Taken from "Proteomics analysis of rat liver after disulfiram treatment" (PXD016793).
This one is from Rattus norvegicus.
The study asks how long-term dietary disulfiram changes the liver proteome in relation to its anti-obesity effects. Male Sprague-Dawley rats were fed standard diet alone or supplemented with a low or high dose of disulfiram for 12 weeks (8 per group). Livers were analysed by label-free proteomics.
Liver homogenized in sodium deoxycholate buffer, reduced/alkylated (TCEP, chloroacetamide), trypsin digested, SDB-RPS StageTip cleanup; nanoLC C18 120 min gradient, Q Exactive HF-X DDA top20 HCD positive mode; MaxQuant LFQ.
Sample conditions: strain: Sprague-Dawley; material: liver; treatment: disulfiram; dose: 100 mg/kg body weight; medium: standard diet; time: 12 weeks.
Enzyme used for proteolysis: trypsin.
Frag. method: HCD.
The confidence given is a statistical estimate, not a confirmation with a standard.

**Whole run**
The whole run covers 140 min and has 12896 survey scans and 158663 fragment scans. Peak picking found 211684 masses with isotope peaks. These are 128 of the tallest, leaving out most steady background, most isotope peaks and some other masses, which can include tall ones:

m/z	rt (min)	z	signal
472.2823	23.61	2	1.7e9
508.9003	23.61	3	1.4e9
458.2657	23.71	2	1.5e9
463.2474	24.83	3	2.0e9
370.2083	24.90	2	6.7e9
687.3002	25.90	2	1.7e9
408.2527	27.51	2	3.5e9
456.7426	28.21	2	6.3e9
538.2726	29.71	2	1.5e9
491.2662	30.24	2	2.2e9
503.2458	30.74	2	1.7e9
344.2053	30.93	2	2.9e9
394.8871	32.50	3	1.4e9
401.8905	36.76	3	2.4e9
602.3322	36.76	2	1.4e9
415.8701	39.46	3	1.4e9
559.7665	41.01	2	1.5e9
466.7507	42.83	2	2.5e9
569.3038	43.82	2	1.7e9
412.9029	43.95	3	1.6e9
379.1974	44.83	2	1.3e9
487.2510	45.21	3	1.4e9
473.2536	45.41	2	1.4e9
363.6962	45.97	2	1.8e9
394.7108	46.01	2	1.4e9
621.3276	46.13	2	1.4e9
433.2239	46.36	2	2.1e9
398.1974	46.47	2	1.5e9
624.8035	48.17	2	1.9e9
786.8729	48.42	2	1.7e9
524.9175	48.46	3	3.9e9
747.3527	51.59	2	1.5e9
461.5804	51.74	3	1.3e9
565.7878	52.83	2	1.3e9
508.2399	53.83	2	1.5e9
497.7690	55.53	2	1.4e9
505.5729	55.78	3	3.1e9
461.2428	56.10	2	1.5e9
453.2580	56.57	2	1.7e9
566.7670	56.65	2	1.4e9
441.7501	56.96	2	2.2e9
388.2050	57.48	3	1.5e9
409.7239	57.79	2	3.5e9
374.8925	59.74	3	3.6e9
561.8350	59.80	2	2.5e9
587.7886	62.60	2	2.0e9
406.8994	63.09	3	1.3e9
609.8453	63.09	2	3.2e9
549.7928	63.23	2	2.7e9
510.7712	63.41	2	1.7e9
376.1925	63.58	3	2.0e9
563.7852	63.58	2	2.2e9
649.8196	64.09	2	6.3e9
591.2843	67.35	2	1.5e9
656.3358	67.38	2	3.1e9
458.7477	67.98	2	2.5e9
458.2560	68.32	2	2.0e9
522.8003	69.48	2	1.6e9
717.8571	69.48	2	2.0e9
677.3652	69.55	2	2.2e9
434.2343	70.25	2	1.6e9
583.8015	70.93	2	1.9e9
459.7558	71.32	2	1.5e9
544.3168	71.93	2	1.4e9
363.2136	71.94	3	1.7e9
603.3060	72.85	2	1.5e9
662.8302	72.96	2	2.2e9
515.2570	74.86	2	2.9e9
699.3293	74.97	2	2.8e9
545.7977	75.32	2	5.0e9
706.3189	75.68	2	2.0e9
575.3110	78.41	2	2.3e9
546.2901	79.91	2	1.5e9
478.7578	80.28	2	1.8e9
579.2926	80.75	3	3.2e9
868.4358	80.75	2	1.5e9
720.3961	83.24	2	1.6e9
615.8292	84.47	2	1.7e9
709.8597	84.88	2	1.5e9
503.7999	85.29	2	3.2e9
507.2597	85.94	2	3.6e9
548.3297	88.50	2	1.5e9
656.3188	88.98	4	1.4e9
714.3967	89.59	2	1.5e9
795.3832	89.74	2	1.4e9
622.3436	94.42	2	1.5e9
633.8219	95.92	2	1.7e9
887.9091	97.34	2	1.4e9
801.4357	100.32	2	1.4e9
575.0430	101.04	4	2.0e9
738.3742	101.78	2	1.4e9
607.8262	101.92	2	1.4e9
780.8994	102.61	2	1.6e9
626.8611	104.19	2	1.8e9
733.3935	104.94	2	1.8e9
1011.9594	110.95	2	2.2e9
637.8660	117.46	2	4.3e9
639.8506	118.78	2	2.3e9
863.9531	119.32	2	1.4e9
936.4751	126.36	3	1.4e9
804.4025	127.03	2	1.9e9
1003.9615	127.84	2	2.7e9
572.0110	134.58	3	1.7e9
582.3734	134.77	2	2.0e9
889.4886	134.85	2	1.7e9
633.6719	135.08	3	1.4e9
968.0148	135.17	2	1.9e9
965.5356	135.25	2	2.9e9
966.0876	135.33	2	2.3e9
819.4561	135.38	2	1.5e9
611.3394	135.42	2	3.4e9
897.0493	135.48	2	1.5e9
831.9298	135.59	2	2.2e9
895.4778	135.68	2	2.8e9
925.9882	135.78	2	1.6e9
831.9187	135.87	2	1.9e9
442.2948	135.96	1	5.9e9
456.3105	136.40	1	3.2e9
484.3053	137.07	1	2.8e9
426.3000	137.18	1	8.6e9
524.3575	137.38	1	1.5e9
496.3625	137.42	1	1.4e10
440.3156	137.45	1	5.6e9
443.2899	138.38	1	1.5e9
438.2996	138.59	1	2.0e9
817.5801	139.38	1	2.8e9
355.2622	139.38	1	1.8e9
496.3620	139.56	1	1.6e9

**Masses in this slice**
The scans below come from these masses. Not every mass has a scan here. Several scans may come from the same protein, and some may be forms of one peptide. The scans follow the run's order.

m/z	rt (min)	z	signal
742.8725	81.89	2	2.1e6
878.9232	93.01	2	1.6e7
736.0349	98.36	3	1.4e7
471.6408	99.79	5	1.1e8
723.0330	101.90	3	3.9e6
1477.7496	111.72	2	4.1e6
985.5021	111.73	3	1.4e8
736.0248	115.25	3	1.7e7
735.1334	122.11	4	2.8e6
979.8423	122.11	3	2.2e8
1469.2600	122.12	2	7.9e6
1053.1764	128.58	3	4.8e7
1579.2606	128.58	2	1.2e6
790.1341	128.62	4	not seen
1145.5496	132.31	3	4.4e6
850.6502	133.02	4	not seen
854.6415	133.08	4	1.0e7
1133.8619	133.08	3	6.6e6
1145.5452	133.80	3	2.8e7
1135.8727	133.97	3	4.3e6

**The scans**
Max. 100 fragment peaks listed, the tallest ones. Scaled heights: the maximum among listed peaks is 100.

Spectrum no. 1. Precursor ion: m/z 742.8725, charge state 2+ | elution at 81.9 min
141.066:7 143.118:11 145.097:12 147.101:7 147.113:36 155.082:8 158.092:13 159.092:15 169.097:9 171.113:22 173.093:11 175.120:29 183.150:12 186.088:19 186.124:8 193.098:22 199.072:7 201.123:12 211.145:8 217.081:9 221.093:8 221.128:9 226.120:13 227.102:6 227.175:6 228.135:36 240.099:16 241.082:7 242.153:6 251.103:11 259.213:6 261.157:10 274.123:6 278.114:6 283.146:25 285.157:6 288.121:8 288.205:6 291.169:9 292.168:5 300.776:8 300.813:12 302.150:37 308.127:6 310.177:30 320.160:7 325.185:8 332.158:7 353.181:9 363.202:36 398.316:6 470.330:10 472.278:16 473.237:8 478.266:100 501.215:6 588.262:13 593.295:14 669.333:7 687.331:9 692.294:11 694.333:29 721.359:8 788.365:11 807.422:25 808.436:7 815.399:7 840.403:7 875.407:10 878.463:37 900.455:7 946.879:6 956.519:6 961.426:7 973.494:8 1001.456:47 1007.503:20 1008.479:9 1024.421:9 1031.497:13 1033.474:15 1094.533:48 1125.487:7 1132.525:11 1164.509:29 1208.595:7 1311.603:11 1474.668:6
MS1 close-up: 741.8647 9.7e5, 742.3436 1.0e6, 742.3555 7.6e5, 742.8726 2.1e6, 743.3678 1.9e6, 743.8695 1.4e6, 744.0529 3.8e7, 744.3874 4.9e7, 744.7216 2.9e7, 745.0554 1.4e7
Candidate peptides:
- LGGYSEALTDPAYK (fairly high, 90%)
Peak identities: 143.118 -> a2; 147.113 -> y1; 171.113 -> b2; 228.135 -> b3; 278.114 -> int. GGY; 288.121 -> int. SEA; 292.168 -> y2-H2O; 308.127 -> int. GYS; 310.177 -> y2; 332.158 -> int. PAY; 363.202 -> y3-H2O; 478.266 -> y4; 593.295 -> y5; 694.333 -> y6; 807.422 -> y7; 878.463 -> y8; 1007.503 -> y9; 1094.533 -> y10

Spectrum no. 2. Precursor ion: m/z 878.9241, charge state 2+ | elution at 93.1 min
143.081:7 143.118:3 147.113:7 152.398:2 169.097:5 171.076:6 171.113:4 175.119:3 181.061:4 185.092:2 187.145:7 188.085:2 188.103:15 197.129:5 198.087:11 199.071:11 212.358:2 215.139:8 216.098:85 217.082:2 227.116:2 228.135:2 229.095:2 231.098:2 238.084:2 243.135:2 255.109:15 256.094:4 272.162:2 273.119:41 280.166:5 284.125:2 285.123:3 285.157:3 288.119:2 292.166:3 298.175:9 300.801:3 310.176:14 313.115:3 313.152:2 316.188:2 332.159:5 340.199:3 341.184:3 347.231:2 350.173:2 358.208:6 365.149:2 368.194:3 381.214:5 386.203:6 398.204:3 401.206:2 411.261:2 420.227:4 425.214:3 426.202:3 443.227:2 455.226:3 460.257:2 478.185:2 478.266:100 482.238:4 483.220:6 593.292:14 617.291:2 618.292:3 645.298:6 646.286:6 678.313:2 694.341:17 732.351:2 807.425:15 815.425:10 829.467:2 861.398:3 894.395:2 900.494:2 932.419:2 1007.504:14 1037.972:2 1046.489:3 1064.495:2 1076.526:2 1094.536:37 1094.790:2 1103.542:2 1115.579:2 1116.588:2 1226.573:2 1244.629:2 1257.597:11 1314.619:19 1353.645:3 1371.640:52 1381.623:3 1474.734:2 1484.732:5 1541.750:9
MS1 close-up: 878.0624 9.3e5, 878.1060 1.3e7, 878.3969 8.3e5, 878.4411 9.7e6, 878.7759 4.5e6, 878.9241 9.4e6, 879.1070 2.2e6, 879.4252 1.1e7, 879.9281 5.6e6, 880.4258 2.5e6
Against scan 1, the neutral mass is about 272.10 Da heavier. The peaks in common include that scan's y1, y2, y4, y5, y6, y7, y9 and y10. Moved by the same mass: scan 1's b2 to 443.227 (b5 here).
Candidate peptides:
- NTGLGGYSEALTDPAYK (high, 99%)
Peak identities: 143.118 -> int. GL-CO; 147.113 -> y1; 169.097 -> int. PA; 171.113 -> int. GL; 187.145 -> int. LT-CO; 188.103 -> a2; 197.129 -> int. LT-H2O; 198.087 -> b2-H2O; 199.071 -> b2-NH3; 215.139 -> int. LT; 216.098 -> b2; 217.082 -> int. SE; 228.135 -> int. GLG; 255.109 -> b3-H2O; 256.094 -> b3-NH3; 272.162 -> int. TGL; 273.119 -> b3; 284.125 -> int. DPA; 285.157 -> int. GLGG; 288.119 -> int. SEA; 292.166 -> y2-H2O; 310.176 -> y2; 332.159 -> int. PAY; 358.208 -> a4; 368.194 -> b4-H2O; 381.214 -> y3; 386.203 -> b4; 401.206 -> int. SEAL; 425.214 -> b5-H2O; 426.202 -> b5-NH3; 443.227 -> b5; 460.257 -> y4-H2O; 478.266 -> y4; 482.238 -> b6-H2O; 483.220 -> b6-NH3; 593.292 -> y5; 645.298 -> b7-H2O; 646.286 -> b7-NH3; 694.341 -> y6; 807.425 -> y7; 932.419 -> b10-H2O; 1007.504 -> y9; 1046.489 -> b11-NH3; 1076.526 -> y10-H2O; 1094.536 -> y10; 1257.597 -> y11; 1314.619 -> y12; 1371.640 -> y13; 1484.732 -> y14; 1541.750 -> y15

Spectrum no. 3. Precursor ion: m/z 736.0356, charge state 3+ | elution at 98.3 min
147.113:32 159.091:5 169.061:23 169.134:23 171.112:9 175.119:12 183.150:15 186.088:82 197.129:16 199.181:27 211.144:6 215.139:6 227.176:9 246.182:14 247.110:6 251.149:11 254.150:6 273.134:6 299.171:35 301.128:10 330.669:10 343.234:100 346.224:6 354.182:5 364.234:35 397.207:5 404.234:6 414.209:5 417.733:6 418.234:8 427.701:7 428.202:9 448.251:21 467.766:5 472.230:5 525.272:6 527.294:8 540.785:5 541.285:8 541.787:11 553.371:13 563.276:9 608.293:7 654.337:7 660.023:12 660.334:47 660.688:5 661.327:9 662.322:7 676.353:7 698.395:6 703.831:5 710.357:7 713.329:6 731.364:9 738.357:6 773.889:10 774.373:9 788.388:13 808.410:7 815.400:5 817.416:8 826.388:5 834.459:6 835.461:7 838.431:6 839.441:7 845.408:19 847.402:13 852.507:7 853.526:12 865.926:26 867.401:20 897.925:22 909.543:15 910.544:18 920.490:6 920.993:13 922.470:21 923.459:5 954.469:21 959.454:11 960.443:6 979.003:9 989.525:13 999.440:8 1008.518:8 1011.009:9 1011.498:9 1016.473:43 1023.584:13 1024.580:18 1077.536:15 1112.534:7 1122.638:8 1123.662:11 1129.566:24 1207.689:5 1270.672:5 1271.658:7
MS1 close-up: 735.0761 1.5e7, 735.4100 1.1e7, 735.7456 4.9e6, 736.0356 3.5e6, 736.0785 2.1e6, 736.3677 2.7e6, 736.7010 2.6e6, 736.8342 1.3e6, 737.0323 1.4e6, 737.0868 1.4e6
Candidate peptides: no peptide assigned

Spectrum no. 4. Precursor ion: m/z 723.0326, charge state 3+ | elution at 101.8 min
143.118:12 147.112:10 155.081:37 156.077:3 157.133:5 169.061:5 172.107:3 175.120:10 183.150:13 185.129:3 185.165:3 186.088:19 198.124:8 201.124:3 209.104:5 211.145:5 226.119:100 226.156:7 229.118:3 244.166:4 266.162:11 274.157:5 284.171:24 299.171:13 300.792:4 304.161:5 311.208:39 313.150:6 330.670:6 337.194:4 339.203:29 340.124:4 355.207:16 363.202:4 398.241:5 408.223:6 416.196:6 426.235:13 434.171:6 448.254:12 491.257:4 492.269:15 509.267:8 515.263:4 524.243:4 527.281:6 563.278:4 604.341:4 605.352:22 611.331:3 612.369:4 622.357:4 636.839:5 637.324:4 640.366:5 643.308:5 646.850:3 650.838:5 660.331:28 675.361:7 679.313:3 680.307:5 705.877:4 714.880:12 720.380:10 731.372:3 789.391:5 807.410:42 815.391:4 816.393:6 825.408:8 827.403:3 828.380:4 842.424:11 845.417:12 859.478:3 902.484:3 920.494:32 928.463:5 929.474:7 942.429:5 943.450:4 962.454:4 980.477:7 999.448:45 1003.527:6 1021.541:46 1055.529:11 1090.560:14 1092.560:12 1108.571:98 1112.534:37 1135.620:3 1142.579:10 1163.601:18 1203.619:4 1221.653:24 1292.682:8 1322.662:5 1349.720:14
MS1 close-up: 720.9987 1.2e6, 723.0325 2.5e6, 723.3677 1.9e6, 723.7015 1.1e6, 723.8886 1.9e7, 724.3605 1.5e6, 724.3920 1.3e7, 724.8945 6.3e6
Candidate peptides:
- GQILTM[Oxidation]ANPIIGN[Ammonia-loss]GGAPDTTAR (low, 60%)
- anything else (low, 40%)
Peak identities: 169.061 -> b2-NH3; 175.120 -> y1; 186.088 -> b2; 299.171 -> b3; 330.670 -> y6^2; 448.254 -> y4; 563.278 -> y5; 643.308 -> b6-NH3; 660.331 -> b6; 731.372 -> b7; 827.403 -> b8-H2O; 828.380 -> b8-NH3; 845.417 -> b8; 942.429 -> y10; 999.448 -> y11; 1055.529 -> y21^2; 1112.534 -> y12; 1322.662 -> b13

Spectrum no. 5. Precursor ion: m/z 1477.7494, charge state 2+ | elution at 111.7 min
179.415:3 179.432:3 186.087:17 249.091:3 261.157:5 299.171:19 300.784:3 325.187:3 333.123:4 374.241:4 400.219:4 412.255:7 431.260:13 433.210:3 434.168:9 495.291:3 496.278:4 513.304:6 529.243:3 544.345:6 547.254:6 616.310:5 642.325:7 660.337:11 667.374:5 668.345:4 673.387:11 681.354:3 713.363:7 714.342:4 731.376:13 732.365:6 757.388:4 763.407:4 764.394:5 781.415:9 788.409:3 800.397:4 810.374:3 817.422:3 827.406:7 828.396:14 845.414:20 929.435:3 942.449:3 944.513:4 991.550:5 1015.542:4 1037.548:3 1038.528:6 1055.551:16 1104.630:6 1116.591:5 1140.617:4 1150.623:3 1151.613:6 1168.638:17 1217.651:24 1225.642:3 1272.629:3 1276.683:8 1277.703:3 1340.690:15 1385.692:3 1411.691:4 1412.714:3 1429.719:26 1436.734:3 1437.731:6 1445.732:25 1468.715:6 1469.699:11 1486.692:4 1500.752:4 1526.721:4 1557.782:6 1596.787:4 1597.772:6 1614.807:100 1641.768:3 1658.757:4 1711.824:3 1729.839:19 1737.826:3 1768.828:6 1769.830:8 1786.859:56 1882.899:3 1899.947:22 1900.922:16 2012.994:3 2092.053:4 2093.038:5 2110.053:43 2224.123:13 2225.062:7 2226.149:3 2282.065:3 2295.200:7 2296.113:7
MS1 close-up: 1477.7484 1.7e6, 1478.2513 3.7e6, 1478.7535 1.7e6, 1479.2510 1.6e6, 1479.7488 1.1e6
Candidate peptides:
- GQILTM[Oxidation]ANPIIGN[Deamidated]GGAPDTTARDELGLNK (high, 99%)
Peak identities: 186.087 -> b2; 249.091 -> int. TM[Oxidation]; 261.157 -> y2; 299.171 -> b3; 325.187 -> int. NPI; 333.123 -> int. M[Oxidation]AN; 374.241 -> y3; 412.255 -> b4; 431.260 -> y4; 433.210 -> int. LTM[Oxidation]A; 434.168 -> int. TM[Oxidation]AN; 495.291 -> b5-H2O; 496.278 -> b5-NH3; 513.304 -> b5; 544.345 -> y5; 642.325 -> b6-H2O; 660.337 -> b6; 667.374 -> b7-CH4SO; 673.387 -> y6; 713.363 -> b7-H2O; 714.342 -> b7-NH3; 731.376 -> b7; 781.415 -> b8-CH4SO; 788.409 -> y7; 817.422 -> a8; 827.406 -> b8-H2O; 828.396 -> b8-NH3; 845.414 -> b8; 944.513 -> y8; 991.550 -> b10-CH4SO; 1015.542 -> y9; 1037.548 -> b10-H2O; 1038.528 -> b10-NH3; 1055.551 -> b10; 1116.591 -> y10; 1150.623 -> b11-H2O; 1151.613 -> b11-NH3; 1168.638 -> b11; 1217.651 -> y11; 1225.642 -> b12; 1276.683 -> b13-CH4SO; 1340.690 -> b13; 1411.691 -> y13-H2O; 1412.714 -> y13-NH3; 1429.719 -> y13; 1436.734 -> b15-H2O; 1437.731 -> b15-NH3; 1468.715 -> prec-H2O^2; 1500.752 -> y14; 1557.782 -> y15; 1596.787 -> y16-H2O; 1597.772 -> y16-NH3; 1614.807 -> y16; 1711.824 -> y17-H2O; 1729.839 -> y17; 1737.826 -> b18; 1768.828 -> y18-H2O; 1769.830 -> y18-NH3; 1786.859 -> y18; 1882.899 -> y19-NH3; 1899.947 -> y19; 2012.994 -> y20; 2092.053 -> y21-H2O; 2093.038 -> y21-NH3; 2110.053 -> y21; 2224.123 -> y22; 2282.065 -> b23; 2295.200 -> y23

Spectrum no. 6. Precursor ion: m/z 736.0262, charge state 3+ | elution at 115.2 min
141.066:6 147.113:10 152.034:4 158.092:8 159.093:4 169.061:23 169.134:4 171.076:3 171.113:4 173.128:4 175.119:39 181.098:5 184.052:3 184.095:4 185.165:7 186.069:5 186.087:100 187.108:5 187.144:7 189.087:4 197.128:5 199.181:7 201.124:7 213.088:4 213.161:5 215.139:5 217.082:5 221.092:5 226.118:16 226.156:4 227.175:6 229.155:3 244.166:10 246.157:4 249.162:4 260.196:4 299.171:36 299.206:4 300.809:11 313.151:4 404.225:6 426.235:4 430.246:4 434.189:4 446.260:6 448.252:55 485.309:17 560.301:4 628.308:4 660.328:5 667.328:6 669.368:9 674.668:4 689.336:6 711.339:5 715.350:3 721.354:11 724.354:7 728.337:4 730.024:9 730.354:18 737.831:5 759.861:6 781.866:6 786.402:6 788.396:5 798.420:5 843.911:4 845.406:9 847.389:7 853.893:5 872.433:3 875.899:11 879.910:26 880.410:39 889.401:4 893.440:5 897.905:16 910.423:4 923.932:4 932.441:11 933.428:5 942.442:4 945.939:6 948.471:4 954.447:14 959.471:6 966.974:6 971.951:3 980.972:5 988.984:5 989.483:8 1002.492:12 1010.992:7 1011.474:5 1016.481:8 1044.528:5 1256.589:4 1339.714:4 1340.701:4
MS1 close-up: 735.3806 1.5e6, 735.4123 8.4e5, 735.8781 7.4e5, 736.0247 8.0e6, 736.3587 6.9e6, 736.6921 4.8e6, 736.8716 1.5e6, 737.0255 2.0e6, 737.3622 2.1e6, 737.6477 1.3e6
Candidate peptides: none found

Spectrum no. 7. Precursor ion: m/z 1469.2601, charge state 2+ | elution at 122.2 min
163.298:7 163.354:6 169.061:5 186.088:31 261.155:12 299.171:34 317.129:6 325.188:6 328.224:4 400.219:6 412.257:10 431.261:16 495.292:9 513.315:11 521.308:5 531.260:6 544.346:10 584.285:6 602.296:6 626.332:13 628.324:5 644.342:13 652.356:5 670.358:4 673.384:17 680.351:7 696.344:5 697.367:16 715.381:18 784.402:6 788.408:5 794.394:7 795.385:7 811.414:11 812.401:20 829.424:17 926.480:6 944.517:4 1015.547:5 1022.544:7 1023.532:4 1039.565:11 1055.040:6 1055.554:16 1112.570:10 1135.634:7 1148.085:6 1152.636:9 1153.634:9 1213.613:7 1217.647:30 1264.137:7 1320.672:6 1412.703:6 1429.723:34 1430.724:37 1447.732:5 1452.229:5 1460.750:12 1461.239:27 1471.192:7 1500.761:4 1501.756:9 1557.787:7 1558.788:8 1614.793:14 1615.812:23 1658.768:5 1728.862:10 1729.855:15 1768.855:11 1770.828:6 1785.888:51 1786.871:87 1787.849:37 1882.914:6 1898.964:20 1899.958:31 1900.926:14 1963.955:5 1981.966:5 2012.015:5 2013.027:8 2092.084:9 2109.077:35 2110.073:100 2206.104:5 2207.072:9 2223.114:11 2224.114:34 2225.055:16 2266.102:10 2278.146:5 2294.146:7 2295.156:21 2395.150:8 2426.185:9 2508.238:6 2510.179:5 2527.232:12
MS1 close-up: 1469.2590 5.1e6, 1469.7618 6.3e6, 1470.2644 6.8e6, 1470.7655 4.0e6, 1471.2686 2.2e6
Compared with scan 5, the neutral mass is about 16.98 Da lighter. Recurring here: that scan's y7, y8, y9, y11, y13, y14, y15 and y16.
Candidate peptides:
- GQILTMANPIIGNGGAPDTTARDELGLNK (high, 99%)
Peak identities: 169.061 -> b2-NH3; 186.088 -> b2; 261.155 -> y2; 299.171 -> b3; 317.129 -> int. MAN; 325.188 -> int. NPI; 328.224 -> int. ILT; 412.257 -> b4; 431.261 -> y4; 495.292 -> b5-H2O; 544.346 -> y5; 626.332 -> b6-H2O; 644.342 -> b6; 673.384 -> y6; 697.367 -> b7-H2O; 715.381 -> b7; 788.408 -> y7; 811.414 -> b8-H2O; 812.401 -> b8-NH3; 829.424 -> b8; 926.480 -> b9; 944.517 -> y8; 1015.547 -> y9; 1022.544 -> b10-NH3; 1039.565 -> b10; 1055.040 -> y21^2; 1135.634 -> b11-NH3; 1152.636 -> b11; 1153.634 -> b11 iso1; 1217.647 -> y11; 1412.703 -> y13-NH3; 1429.723 -> y13; 1430.724 -> y13 iso1; 1460.750 -> prec-NH3^2; 1461.239 -> prec-NH3^2 iso1; 1500.761 -> y14; 1557.787 -> y15; 1558.788 -> y15 iso1; 1614.793 -> y16; 1728.862 -> y17; 1729.855 -> y17 iso1; 1768.855 -> y18-NH3; 1785.888 -> y18; 1898.964 -> y19; 1899.958 -> y19 iso1; 2012.015 -> y20; 2013.027 -> y20 iso1; 2092.084 -> y21-NH3; 2109.077 -> y21; 2206.104 -> y22-NH3; 2223.114 -> y22; 2294.146 -> y23; 2508.238 -> y25-H2O

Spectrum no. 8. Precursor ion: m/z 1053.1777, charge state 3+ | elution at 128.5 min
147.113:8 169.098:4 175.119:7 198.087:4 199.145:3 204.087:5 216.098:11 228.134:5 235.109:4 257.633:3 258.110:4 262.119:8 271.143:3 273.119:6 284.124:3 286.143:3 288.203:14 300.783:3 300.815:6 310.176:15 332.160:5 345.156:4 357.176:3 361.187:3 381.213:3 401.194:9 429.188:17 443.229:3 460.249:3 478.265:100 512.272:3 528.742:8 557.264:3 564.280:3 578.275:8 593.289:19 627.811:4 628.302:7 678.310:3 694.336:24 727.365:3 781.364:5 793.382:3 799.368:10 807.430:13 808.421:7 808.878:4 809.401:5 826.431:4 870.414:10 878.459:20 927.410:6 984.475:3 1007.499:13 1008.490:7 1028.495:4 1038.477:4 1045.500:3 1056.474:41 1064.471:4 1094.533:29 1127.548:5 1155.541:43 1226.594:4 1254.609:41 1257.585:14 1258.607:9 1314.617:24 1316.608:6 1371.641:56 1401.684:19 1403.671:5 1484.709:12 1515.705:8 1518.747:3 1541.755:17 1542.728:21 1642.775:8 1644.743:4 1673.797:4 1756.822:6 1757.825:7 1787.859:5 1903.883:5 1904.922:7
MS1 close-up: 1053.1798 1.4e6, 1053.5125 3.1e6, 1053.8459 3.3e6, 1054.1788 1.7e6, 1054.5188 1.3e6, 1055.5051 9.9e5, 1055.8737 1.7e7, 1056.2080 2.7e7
Against scan 2, the neutral mass is about 1400.68 Da heavier. Shared peaks include scan 2's y7, y9, y10, y11, y12, y13, y14 and y15. Shifted by that mass: that scan's b3 to 1673.797 (b17 here).
Candidate peptides:
- SFGHPSSVAGEVVFNTGLGGYSEALTDPAYK (high, 99%)
Peak identities: 147.113 -> y1; 169.098 -> int. PA; 198.087 -> int. NT-H2O; 199.145 -> int. VV; 216.098 -> int. NT; 228.134 -> int. VAG; 235.109 -> b2; 258.110 -> int. AGE; 262.119 -> int. FN; 273.119 -> int. NTG; 284.124 -> int. DPA; 310.176 -> y2; 332.160 -> int. PAY; 357.176 -> int. VAGE; 361.187 -> int. VFN; 381.213 -> y3; 401.194 -> a4; 429.188 -> b4; 478.265 -> y4; 528.742 -> b11^2; 578.275 -> b12^2; 593.289 -> y5; 627.811 -> b13^2; 694.336 -> y6; 781.364 -> b8-H2O; 799.368 -> b8; 807.430 -> y7; 808.878 -> b16^2; 870.414 -> b9; 878.459 -> y8; 1007.499 -> y9; 1038.477 -> b11-H2O; 1056.474 -> b11; 1094.533 -> y10; 1127.548 -> a12; 1155.541 -> b12; 1254.609 -> b13; 1257.585 -> y11; 1314.617 -> y12; 1371.641 -> y13; 1401.684 -> b14; 1484.709 -> y14; 1515.705 -> b15; 1541.755 -> y15; 1642.775 -> y16; 1673.797 -> b17; 1756.822 -> y17; 1757.825 -> y17 iso1; 1903.883 -> y18

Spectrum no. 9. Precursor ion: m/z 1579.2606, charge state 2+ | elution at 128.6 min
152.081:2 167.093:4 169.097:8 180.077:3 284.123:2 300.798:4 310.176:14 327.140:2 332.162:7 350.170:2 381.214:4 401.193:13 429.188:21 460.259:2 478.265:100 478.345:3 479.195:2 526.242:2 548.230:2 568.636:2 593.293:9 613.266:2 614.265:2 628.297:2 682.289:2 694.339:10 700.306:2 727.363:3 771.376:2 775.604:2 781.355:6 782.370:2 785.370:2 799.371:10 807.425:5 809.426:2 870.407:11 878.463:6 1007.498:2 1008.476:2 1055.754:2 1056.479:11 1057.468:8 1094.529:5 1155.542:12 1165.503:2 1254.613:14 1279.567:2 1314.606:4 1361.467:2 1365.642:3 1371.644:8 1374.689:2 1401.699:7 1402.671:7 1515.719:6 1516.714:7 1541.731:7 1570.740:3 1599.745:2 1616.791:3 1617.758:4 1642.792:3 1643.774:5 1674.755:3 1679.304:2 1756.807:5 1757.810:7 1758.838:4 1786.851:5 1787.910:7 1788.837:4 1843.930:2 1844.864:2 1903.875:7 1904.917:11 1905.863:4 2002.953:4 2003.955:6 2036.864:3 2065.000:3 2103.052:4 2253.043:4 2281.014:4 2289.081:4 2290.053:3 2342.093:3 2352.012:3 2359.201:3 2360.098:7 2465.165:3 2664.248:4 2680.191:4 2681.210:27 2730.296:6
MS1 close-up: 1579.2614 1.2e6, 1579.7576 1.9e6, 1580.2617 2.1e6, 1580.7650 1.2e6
Same neutral mass as scan 8, in a different charge state and at about the same time. The peaks in common include that scan's y9, y10, y12, y13, y15, y16, y17 and y18.
Candidate peptides:
- SFGHPSSVAGEVVFNTGLGGYSEALTDPAYK (high, 99%)
Peak identities: 169.097 -> int. PA; 284.123 -> int. DPA; 310.176 -> y2; 332.162 -> int. PAY; 381.214 -> y3; 401.193 -> a4; 429.188 -> b4; 478.265 -> y4; 526.242 -> b5; 593.293 -> y5; 613.266 -> b6; 682.289 -> b7-H2O; 694.339 -> y6; 700.306 -> b7; 771.376 -> y15^2; 781.355 -> b8-H2O; 799.371 -> b8; 807.425 -> y7; 870.407 -> b9; 878.463 -> y8; 1007.498 -> y9; 1056.479 -> b11; 1094.529 -> y10; 1155.542 -> b12; 1254.613 -> b13; 1314.606 -> y12; 1371.644 -> y13; 1401.699 -> b14; 1515.719 -> b15; 1516.714 -> b15 iso1; 1541.731 -> y15; 1570.740 -> prec-NH3^2; 1599.745 -> b16-NH3; 1616.791 -> b16; 1642.792 -> y16; 1756.807 -> y17; 1757.810 -> y17 iso1; 1786.851 -> b18; 1843.930 -> b19; 1903.875 -> y18; 2002.953 -> y19; 2003.955 -> y19 iso1; 2342.093 -> y23-NH3

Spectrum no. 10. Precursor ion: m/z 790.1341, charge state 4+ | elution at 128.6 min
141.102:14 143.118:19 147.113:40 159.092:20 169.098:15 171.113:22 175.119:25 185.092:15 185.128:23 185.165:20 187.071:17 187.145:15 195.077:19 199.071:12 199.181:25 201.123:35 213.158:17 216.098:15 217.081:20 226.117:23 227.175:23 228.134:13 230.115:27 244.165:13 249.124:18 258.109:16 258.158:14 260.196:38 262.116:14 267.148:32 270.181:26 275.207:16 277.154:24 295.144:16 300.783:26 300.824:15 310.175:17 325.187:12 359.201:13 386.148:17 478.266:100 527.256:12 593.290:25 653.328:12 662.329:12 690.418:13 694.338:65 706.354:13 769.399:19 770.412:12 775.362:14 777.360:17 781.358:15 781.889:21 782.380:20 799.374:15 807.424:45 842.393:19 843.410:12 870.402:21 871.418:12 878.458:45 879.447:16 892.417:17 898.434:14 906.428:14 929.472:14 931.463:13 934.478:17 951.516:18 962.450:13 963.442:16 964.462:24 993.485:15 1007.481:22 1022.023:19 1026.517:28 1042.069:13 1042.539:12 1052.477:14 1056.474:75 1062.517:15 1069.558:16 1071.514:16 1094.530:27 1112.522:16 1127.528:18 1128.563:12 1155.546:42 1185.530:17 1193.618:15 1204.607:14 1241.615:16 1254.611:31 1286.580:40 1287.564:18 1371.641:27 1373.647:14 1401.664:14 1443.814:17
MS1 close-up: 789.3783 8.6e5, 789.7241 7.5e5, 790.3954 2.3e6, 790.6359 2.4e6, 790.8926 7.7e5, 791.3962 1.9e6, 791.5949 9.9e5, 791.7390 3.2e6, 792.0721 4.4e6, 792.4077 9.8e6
Same neutral mass as scan 9, at another charge and at about the same time. The peaks in common include that scan's y2, y4, y5, y6, y7, y8, y10 and y13.
Candidate peptides:
- SFGHPSSVAGEVVFNTGLGGYSEALTDPAYK (high, 99%)
Peak identities: 147.113 -> y1; 228.134 -> int. VAG; 258.109 -> int. AGE; 310.175 -> y2; 478.266 -> y4; 593.290 -> y5; 694.338 -> y6; 781.358 -> b8-H2O; 799.374 -> b8; 807.424 -> y7; 870.402 -> b9; 878.458 -> y8; 993.485 -> y19-NH3^2; 1056.474 -> b11; 1094.530 -> y10; 1155.546 -> b12; 1254.611 -> b13; 1371.641 -> y13; 1401.664 -> b14

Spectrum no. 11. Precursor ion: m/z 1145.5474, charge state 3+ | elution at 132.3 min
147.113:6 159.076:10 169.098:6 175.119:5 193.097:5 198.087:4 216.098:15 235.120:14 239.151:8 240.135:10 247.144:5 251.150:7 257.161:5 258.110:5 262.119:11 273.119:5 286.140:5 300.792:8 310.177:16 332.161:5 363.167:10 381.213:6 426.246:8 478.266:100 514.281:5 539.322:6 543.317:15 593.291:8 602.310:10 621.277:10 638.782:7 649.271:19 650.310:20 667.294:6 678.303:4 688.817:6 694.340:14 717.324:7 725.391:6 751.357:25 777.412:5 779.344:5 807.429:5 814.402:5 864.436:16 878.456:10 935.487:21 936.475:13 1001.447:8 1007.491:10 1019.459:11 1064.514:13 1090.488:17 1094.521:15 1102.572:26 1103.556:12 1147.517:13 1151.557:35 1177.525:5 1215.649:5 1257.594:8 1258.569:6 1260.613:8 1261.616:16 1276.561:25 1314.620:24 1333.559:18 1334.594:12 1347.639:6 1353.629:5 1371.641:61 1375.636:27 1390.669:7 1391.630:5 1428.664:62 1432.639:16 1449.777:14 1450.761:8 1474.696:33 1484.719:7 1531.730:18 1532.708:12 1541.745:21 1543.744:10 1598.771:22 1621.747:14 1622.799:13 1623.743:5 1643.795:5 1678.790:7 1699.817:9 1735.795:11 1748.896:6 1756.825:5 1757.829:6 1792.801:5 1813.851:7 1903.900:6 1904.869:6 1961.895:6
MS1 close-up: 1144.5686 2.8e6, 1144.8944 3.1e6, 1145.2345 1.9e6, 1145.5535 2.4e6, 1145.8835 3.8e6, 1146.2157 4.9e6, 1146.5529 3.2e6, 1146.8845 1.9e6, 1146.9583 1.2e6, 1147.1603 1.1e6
Candidate peptides:
- GYSFGHPSSVAGEVVFNTGLGGYSE[Carbamidomethyl]ALTDPAYK (low, 40%)
- GYSFGHPSSVAGEVVFNTGLGGYSEALTD[Carbamidomethyl]PAYK (very low, 20%)
- anything else (low, 40%)
The fragments leave the site open.
Peak identities, assuming the first: 147.113 -> y1; 159.076 -> int. TG; 169.098 -> int. PA; 193.097 -> a2; 198.087 -> int. NT-H2O; 216.098 -> int. NT; 235.120 -> int. HP; 247.144 -> int. VF; 258.110 -> int. E[Carbamidomethyl]A; 262.119 -> int. FN; 273.119 -> int. NTG; 286.140 -> int. GEV; 310.177 -> y2; 332.161 -> int. PAY; 363.167 -> int. FNT; 381.213 -> y3; 478.266 -> y4; 593.291 -> y5; 621.277 -> a6; 638.782 -> b13^2; 649.271 -> b6; 694.340 -> y6; 807.429 -> y7; 878.456 -> y8; 1001.447 -> b10-H2O; 1019.459 -> b10; 1064.514 -> y9; 1090.488 -> b11; 1147.517 -> b12; 1151.557 -> y10; 1276.561 -> b13; 1314.620 -> y11; 1347.639 -> a14; 1353.629 -> y12-H2O; 1371.641 -> y12; 1375.636 -> b14; 1428.664 -> y13; 1474.696 -> b15; 1541.745 -> y14; 1598.771 -> y15; 1621.747 -> b16; 1699.817 -> y16; 1735.795 -> b17; 1813.851 -> y17

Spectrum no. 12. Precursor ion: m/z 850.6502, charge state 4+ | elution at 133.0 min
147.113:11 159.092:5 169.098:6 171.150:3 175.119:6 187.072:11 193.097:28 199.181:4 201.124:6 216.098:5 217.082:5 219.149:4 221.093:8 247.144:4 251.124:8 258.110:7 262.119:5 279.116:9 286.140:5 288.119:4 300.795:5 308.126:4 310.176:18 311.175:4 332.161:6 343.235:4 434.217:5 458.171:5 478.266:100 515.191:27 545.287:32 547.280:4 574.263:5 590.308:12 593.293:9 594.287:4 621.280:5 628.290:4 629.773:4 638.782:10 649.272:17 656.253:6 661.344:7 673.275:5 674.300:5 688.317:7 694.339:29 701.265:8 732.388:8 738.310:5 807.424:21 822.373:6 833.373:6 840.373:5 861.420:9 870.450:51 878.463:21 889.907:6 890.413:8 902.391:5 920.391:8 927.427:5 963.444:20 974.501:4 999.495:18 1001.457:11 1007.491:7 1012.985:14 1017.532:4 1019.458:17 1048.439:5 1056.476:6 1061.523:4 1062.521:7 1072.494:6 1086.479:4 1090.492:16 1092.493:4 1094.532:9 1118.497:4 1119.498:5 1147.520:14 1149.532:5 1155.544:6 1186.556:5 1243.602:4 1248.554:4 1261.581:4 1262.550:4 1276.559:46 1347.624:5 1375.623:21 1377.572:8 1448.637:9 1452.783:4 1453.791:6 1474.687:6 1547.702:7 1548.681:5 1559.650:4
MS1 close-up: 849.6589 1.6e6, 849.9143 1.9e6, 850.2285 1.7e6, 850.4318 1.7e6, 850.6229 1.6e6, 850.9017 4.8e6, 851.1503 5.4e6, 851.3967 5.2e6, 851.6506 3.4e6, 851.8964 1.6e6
Candidate peptides: no peptide assigned

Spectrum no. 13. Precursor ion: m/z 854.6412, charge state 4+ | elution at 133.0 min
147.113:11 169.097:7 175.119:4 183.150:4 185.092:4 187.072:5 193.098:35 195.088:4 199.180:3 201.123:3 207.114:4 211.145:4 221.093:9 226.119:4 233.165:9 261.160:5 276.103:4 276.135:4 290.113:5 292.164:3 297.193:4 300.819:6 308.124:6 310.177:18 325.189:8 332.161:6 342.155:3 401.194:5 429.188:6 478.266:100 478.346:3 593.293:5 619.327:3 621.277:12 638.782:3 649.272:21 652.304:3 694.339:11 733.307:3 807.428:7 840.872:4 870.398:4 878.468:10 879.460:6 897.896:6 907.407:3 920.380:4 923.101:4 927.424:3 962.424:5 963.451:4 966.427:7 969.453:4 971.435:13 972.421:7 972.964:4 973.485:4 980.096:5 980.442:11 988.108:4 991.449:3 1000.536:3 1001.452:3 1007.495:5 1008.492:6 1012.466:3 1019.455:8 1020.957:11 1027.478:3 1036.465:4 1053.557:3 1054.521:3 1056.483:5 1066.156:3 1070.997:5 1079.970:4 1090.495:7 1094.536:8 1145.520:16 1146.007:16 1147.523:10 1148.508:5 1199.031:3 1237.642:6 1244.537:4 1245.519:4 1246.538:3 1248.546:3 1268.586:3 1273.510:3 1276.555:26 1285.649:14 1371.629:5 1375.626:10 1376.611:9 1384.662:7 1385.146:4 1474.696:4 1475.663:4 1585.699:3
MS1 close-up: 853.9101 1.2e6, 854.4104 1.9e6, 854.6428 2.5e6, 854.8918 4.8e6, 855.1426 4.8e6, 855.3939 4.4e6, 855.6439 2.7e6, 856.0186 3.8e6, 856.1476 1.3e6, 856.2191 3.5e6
Candidate peptides: no confident match

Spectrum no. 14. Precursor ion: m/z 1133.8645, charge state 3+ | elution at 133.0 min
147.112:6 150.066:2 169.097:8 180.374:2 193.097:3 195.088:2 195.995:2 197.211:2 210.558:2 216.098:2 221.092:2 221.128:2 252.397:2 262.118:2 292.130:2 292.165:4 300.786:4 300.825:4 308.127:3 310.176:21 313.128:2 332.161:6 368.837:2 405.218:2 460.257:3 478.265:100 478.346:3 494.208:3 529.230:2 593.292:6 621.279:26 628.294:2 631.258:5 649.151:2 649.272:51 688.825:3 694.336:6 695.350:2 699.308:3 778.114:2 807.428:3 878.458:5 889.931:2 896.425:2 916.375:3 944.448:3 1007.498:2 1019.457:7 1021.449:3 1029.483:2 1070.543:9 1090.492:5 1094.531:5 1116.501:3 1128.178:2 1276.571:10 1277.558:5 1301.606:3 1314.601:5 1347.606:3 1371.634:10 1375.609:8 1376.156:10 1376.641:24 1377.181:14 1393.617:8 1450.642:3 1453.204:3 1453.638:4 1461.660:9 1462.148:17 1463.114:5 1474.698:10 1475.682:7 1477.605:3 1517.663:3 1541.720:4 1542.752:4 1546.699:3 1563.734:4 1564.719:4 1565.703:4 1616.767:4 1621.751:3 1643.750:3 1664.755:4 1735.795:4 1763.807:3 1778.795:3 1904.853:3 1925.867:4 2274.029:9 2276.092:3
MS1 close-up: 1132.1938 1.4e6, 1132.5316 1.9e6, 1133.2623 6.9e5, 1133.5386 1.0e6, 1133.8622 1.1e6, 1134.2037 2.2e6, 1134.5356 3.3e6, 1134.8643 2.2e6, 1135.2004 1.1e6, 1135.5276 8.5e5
Relative to scan 8, this peptide measures about 242.06 Da heavier. The peaks in common include scan 8's y1, y2, y4, y5, y6, y7 and y8.
Candidate peptides:
- GYSFGHPSSVAGEVVFNTGLGGYSEALTDPAYK with a sodium ion in place of a proton (+21.982 Da); the site is not settled (fairly high, 90%)
Peak identities: 147.112 -> y1; 169.097 -> int. PA; 193.097 -> a2; 195.088 -> int. GH; 216.098 -> int. NT; 221.092 -> b2; 262.118 -> int. FN; 292.130 -> int. SFG; 292.165 -> y2-H2O; 308.127 -> b3; 310.176 -> y2; 332.161 -> int. PAY; 460.257 -> y4-H2O; 478.265 -> y4; 494.208 -> b5-H2O; 593.292 -> y5; 621.279 -> a6; 631.258 -> b6-H2O; 649.272 -> b6; 694.336 -> y6; 807.428 -> y7; 878.458 -> y8; 889.931 -> y17^2; 1019.457 -> b10; 1029.483 -> y9; 1090.492 -> b11; 1116.501 -> y10; 1128.178 -> prec-NH3^3; 1276.571 -> b13; 1375.609 -> b14; 1376.156 -> y27^2; 1393.617 -> y13; 1461.660 -> b29^2; 1474.698 -> b15; 1546.699 -> y15-NH3; 1563.734 -> y15; 1621.751 -> b16; 1664.755 -> y16; 1735.795 -> b17; 1778.795 -> y17; 1925.867 -> y18

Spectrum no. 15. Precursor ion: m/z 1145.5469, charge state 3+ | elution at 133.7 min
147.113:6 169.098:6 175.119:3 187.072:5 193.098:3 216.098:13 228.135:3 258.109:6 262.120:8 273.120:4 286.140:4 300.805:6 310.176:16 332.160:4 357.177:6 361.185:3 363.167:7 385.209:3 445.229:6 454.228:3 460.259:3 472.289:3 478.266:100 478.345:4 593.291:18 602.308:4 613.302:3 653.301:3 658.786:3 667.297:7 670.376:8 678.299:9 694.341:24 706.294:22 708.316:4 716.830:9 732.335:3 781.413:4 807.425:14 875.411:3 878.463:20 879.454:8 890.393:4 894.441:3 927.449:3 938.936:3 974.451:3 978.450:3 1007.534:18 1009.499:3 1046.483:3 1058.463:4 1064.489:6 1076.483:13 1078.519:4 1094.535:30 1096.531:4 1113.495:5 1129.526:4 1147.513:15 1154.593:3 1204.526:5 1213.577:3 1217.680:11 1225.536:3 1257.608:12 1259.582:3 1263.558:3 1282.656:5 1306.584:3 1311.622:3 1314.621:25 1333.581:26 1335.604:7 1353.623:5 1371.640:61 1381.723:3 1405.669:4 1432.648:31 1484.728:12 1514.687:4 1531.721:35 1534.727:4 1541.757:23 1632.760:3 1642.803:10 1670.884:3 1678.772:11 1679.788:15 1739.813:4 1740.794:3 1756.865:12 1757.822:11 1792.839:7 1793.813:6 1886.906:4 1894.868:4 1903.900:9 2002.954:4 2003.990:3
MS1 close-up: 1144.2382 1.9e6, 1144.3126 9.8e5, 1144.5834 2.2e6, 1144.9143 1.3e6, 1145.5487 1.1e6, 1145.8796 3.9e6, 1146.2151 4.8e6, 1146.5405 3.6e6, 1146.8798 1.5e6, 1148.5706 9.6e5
Against scan 14, this peptide measures about 35.05 Da heavier. The peaks in common include scan 14's y1, y2, y4, y5, y6, y7 and y8.
Candidate peptides:
- GYSFGH[Carbamidomethyl]PSSVAGEVVFNTGLGGYSEALTDPAYK (low, 60%)
- [Carbamidomethyl]-GYSFGHPSSVAGEVVFNTGLGGYSEALTDPAYK (very low, 5%)
- anything else (very low, 35%)
The fragments leave the site open.
Peak identities, assuming the first: 147.113 -> y1; 169.098 -> int. PA; 187.072 -> int. GE; 193.098 -> a2; 216.098 -> int. NT; 228.135 -> int. VAG; 258.109 -> int. AGE; 262.120 -> int. FN; 273.120 -> int. NTG; 286.140 -> int. GEV; 310.176 -> y2; 332.160 -> int. PAY; 357.177 -> int. VAGE; 361.185 -> int. VFN; 363.167 -> int. FNT; 385.209 -> int. GEVV; 478.266 -> y4; 593.291 -> y5; 667.297 -> b13^2; 678.299 -> a6; 694.341 -> y6; 706.294 -> b6; 716.830 -> b14^2; 807.425 -> y7; 878.463 -> y8; 890.393 -> b8; 938.936 -> b18-NH3^2; 1058.463 -> b10-H2O; 1076.483 -> b10; 1094.535 -> y10; 1147.513 -> b11; 1204.526 -> b12; 1257.608 -> y11; 1314.621 -> y12; 1333.581 -> b13; 1353.623 -> y13-H2O; 1371.640 -> y13; 1432.648 -> b14; 1484.728 -> y14; 1531.721 -> b15; 1541.757 -> y15; 1642.803 -> y16; 1678.772 -> b16; 1679.788 -> b16 iso1; 1739.813 -> y17-NH3; 1756.865 -> y17; 1792.839 -> b17; 1886.906 -> y18-NH3; 1903.900 -> y18; 2002.954 -> y19

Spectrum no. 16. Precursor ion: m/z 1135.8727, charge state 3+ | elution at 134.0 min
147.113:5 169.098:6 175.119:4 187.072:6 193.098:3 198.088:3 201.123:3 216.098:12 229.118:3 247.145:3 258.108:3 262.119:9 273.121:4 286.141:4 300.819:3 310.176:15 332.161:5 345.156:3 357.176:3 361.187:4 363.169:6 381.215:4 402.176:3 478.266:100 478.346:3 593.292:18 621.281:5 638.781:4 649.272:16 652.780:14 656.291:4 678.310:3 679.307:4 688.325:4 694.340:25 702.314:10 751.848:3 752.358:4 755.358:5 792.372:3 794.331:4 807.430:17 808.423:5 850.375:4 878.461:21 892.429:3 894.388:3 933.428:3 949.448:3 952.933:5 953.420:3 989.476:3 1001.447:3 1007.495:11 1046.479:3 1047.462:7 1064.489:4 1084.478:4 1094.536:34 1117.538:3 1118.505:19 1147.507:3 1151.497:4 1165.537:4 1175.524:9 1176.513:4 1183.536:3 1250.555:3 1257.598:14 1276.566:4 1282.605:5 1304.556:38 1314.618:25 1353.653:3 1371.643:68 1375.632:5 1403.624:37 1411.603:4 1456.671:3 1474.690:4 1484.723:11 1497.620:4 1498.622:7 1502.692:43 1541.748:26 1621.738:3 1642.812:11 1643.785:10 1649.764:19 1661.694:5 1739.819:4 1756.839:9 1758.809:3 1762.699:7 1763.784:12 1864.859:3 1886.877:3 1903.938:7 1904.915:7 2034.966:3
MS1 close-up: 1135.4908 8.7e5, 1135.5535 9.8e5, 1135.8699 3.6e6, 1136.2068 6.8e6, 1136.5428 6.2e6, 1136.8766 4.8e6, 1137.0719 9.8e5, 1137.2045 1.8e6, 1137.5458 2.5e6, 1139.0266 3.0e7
Candidate peptides:
- GYSFGHPSS[Formyl]VAGEVVFNTGLGGYSEALTDPAYK (low, 45%)
- GYSFGHPS[Formyl]SVAGEVVFNTGLGGYSEALTDPAYK (low, 45%)
- anything else (very low, 10%)
The fragments leave the site open.
Peak identities, assuming the first: 147.113 -> y1; 169.098 -> int. PA; 187.072 -> int. GE; 193.098 -> a2; 198.088 -> int. NT-H2O; 201.123 -> int. EV-CO; 216.098 -> int. NT; 229.118 -> int. EV; 247.145 -> int. VF; 258.108 -> int. AGE; 262.119 -> int. FN; 273.121 -> int. NTG; 286.141 -> int. S[Formyl]VA; 310.176 -> y2; 332.161 -> int. PAY; 345.156 -> int. FNT-H2O; 357.176 -> int. VAGE; 361.187 -> int. VFN; 363.169 -> int. FNT; 381.215 -> y3; 478.266 -> y4; 593.292 -> y5; 621.281 -> a6; 649.272 -> b6; 652.780 -> b13^2; 694.340 -> y6; 702.314 -> b14^2; 751.848 -> b15^2; 807.430 -> y7; 878.461 -> y8; 952.933 -> b19-NH3^2; 1007.495 -> y9; 1047.462 -> b10; 1094.536 -> y10; 1175.524 -> b12; 1257.598 -> y11; 1276.566 -> a13; 1304.556 -> b13; 1314.618 -> y12; 1371.643 -> y13; 1375.632 -> a14; 1403.624 -> b14; 1474.690 -> a15; 1484.723 -> y14; 1502.692 -> b15; 1541.748 -> y15; 1621.738 -> b32-NH3^2; 1642.812 -> y16; 1649.764 -> b16; 1739.819 -> y17-NH3; 1756.839 -> y17; 1763.784 -> b17; 1864.859 -> b18; 1886.877 -> y18-NH3; 2034.966 -> b20

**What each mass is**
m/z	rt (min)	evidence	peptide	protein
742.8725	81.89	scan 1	LGGYSEALTDPAYK	Cps1
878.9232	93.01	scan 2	NTGLGGYSEALTDPAYK	Cps1
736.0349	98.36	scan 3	no label	-
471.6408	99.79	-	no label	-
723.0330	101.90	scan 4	GQILTM[Oxidation]ANPIIGN[Ammonia-loss]GGAPDTTAR (uncertain)	Cps1, if the peptide is right
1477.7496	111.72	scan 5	GQILTM[Oxidation]ANPIIGN[Deamidated]GGAPDTTARDELGLNK	Cps1
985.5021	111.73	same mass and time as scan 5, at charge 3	GQILTM[Oxidation]ANPIIGN[Deamidated]GGAPDTTARDELGLNK	Cps1
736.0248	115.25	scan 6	no label	-
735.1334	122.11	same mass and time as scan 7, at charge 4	GQILTMANPIIGNGGAPDTTARDELGLNK	Cps1
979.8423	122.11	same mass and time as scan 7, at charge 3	GQILTMANPIIGNGGAPDTTARDELGLNK	Cps1
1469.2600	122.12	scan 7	GQILTMANPIIGNGGAPDTTARDELGLNK	Cps1
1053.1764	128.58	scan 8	SFGHPSSVAGEVVFNTGLGGYSEALTDPAYK	Cps1
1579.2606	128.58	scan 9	SFGHPSSVAGEVVFNTGLGGYSEALTDPAYK	Cps1
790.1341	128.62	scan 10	SFGHPSSVAGEVVFNTGLGGYSEALTDPAYK	Cps1
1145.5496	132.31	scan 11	GYSFGHPSSVAGEVVFNTGLGGYSE[Carbamidomethyl]ALTDPAYK (only a guess)	Cps1, if the peptide is right
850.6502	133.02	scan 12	no label	-
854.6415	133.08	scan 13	no label	-
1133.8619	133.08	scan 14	GYSFGHPSSVAGEVVFNTGLGGYSEALTDPAYK and a sodium ion in place of a proton (+21.982 Da), position not fixed by the fragments	Cps1
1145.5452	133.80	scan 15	GYSFGH[Carbamidomethyl]PSSVAGEVVFNTGLGGYSEALTDPAYK (uncertain)	Cps1, if the peptide is right
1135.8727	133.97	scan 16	GYSFGHPSS[Formyl]VAGEVVFNTGLGGYSEALTDPAYK (site uncertain)	Cps1

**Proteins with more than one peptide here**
- Scans 1, 2, 5, 7, 8, 9, 10, 14 and 16: 5 peptides of Carbamoyl-phosphate synthase [ammonia], mitochondrial (Cps1, P07756). These scans cover residues 58-119 of its 1500 residues. Scans 4, 11 and 15 may belong here too.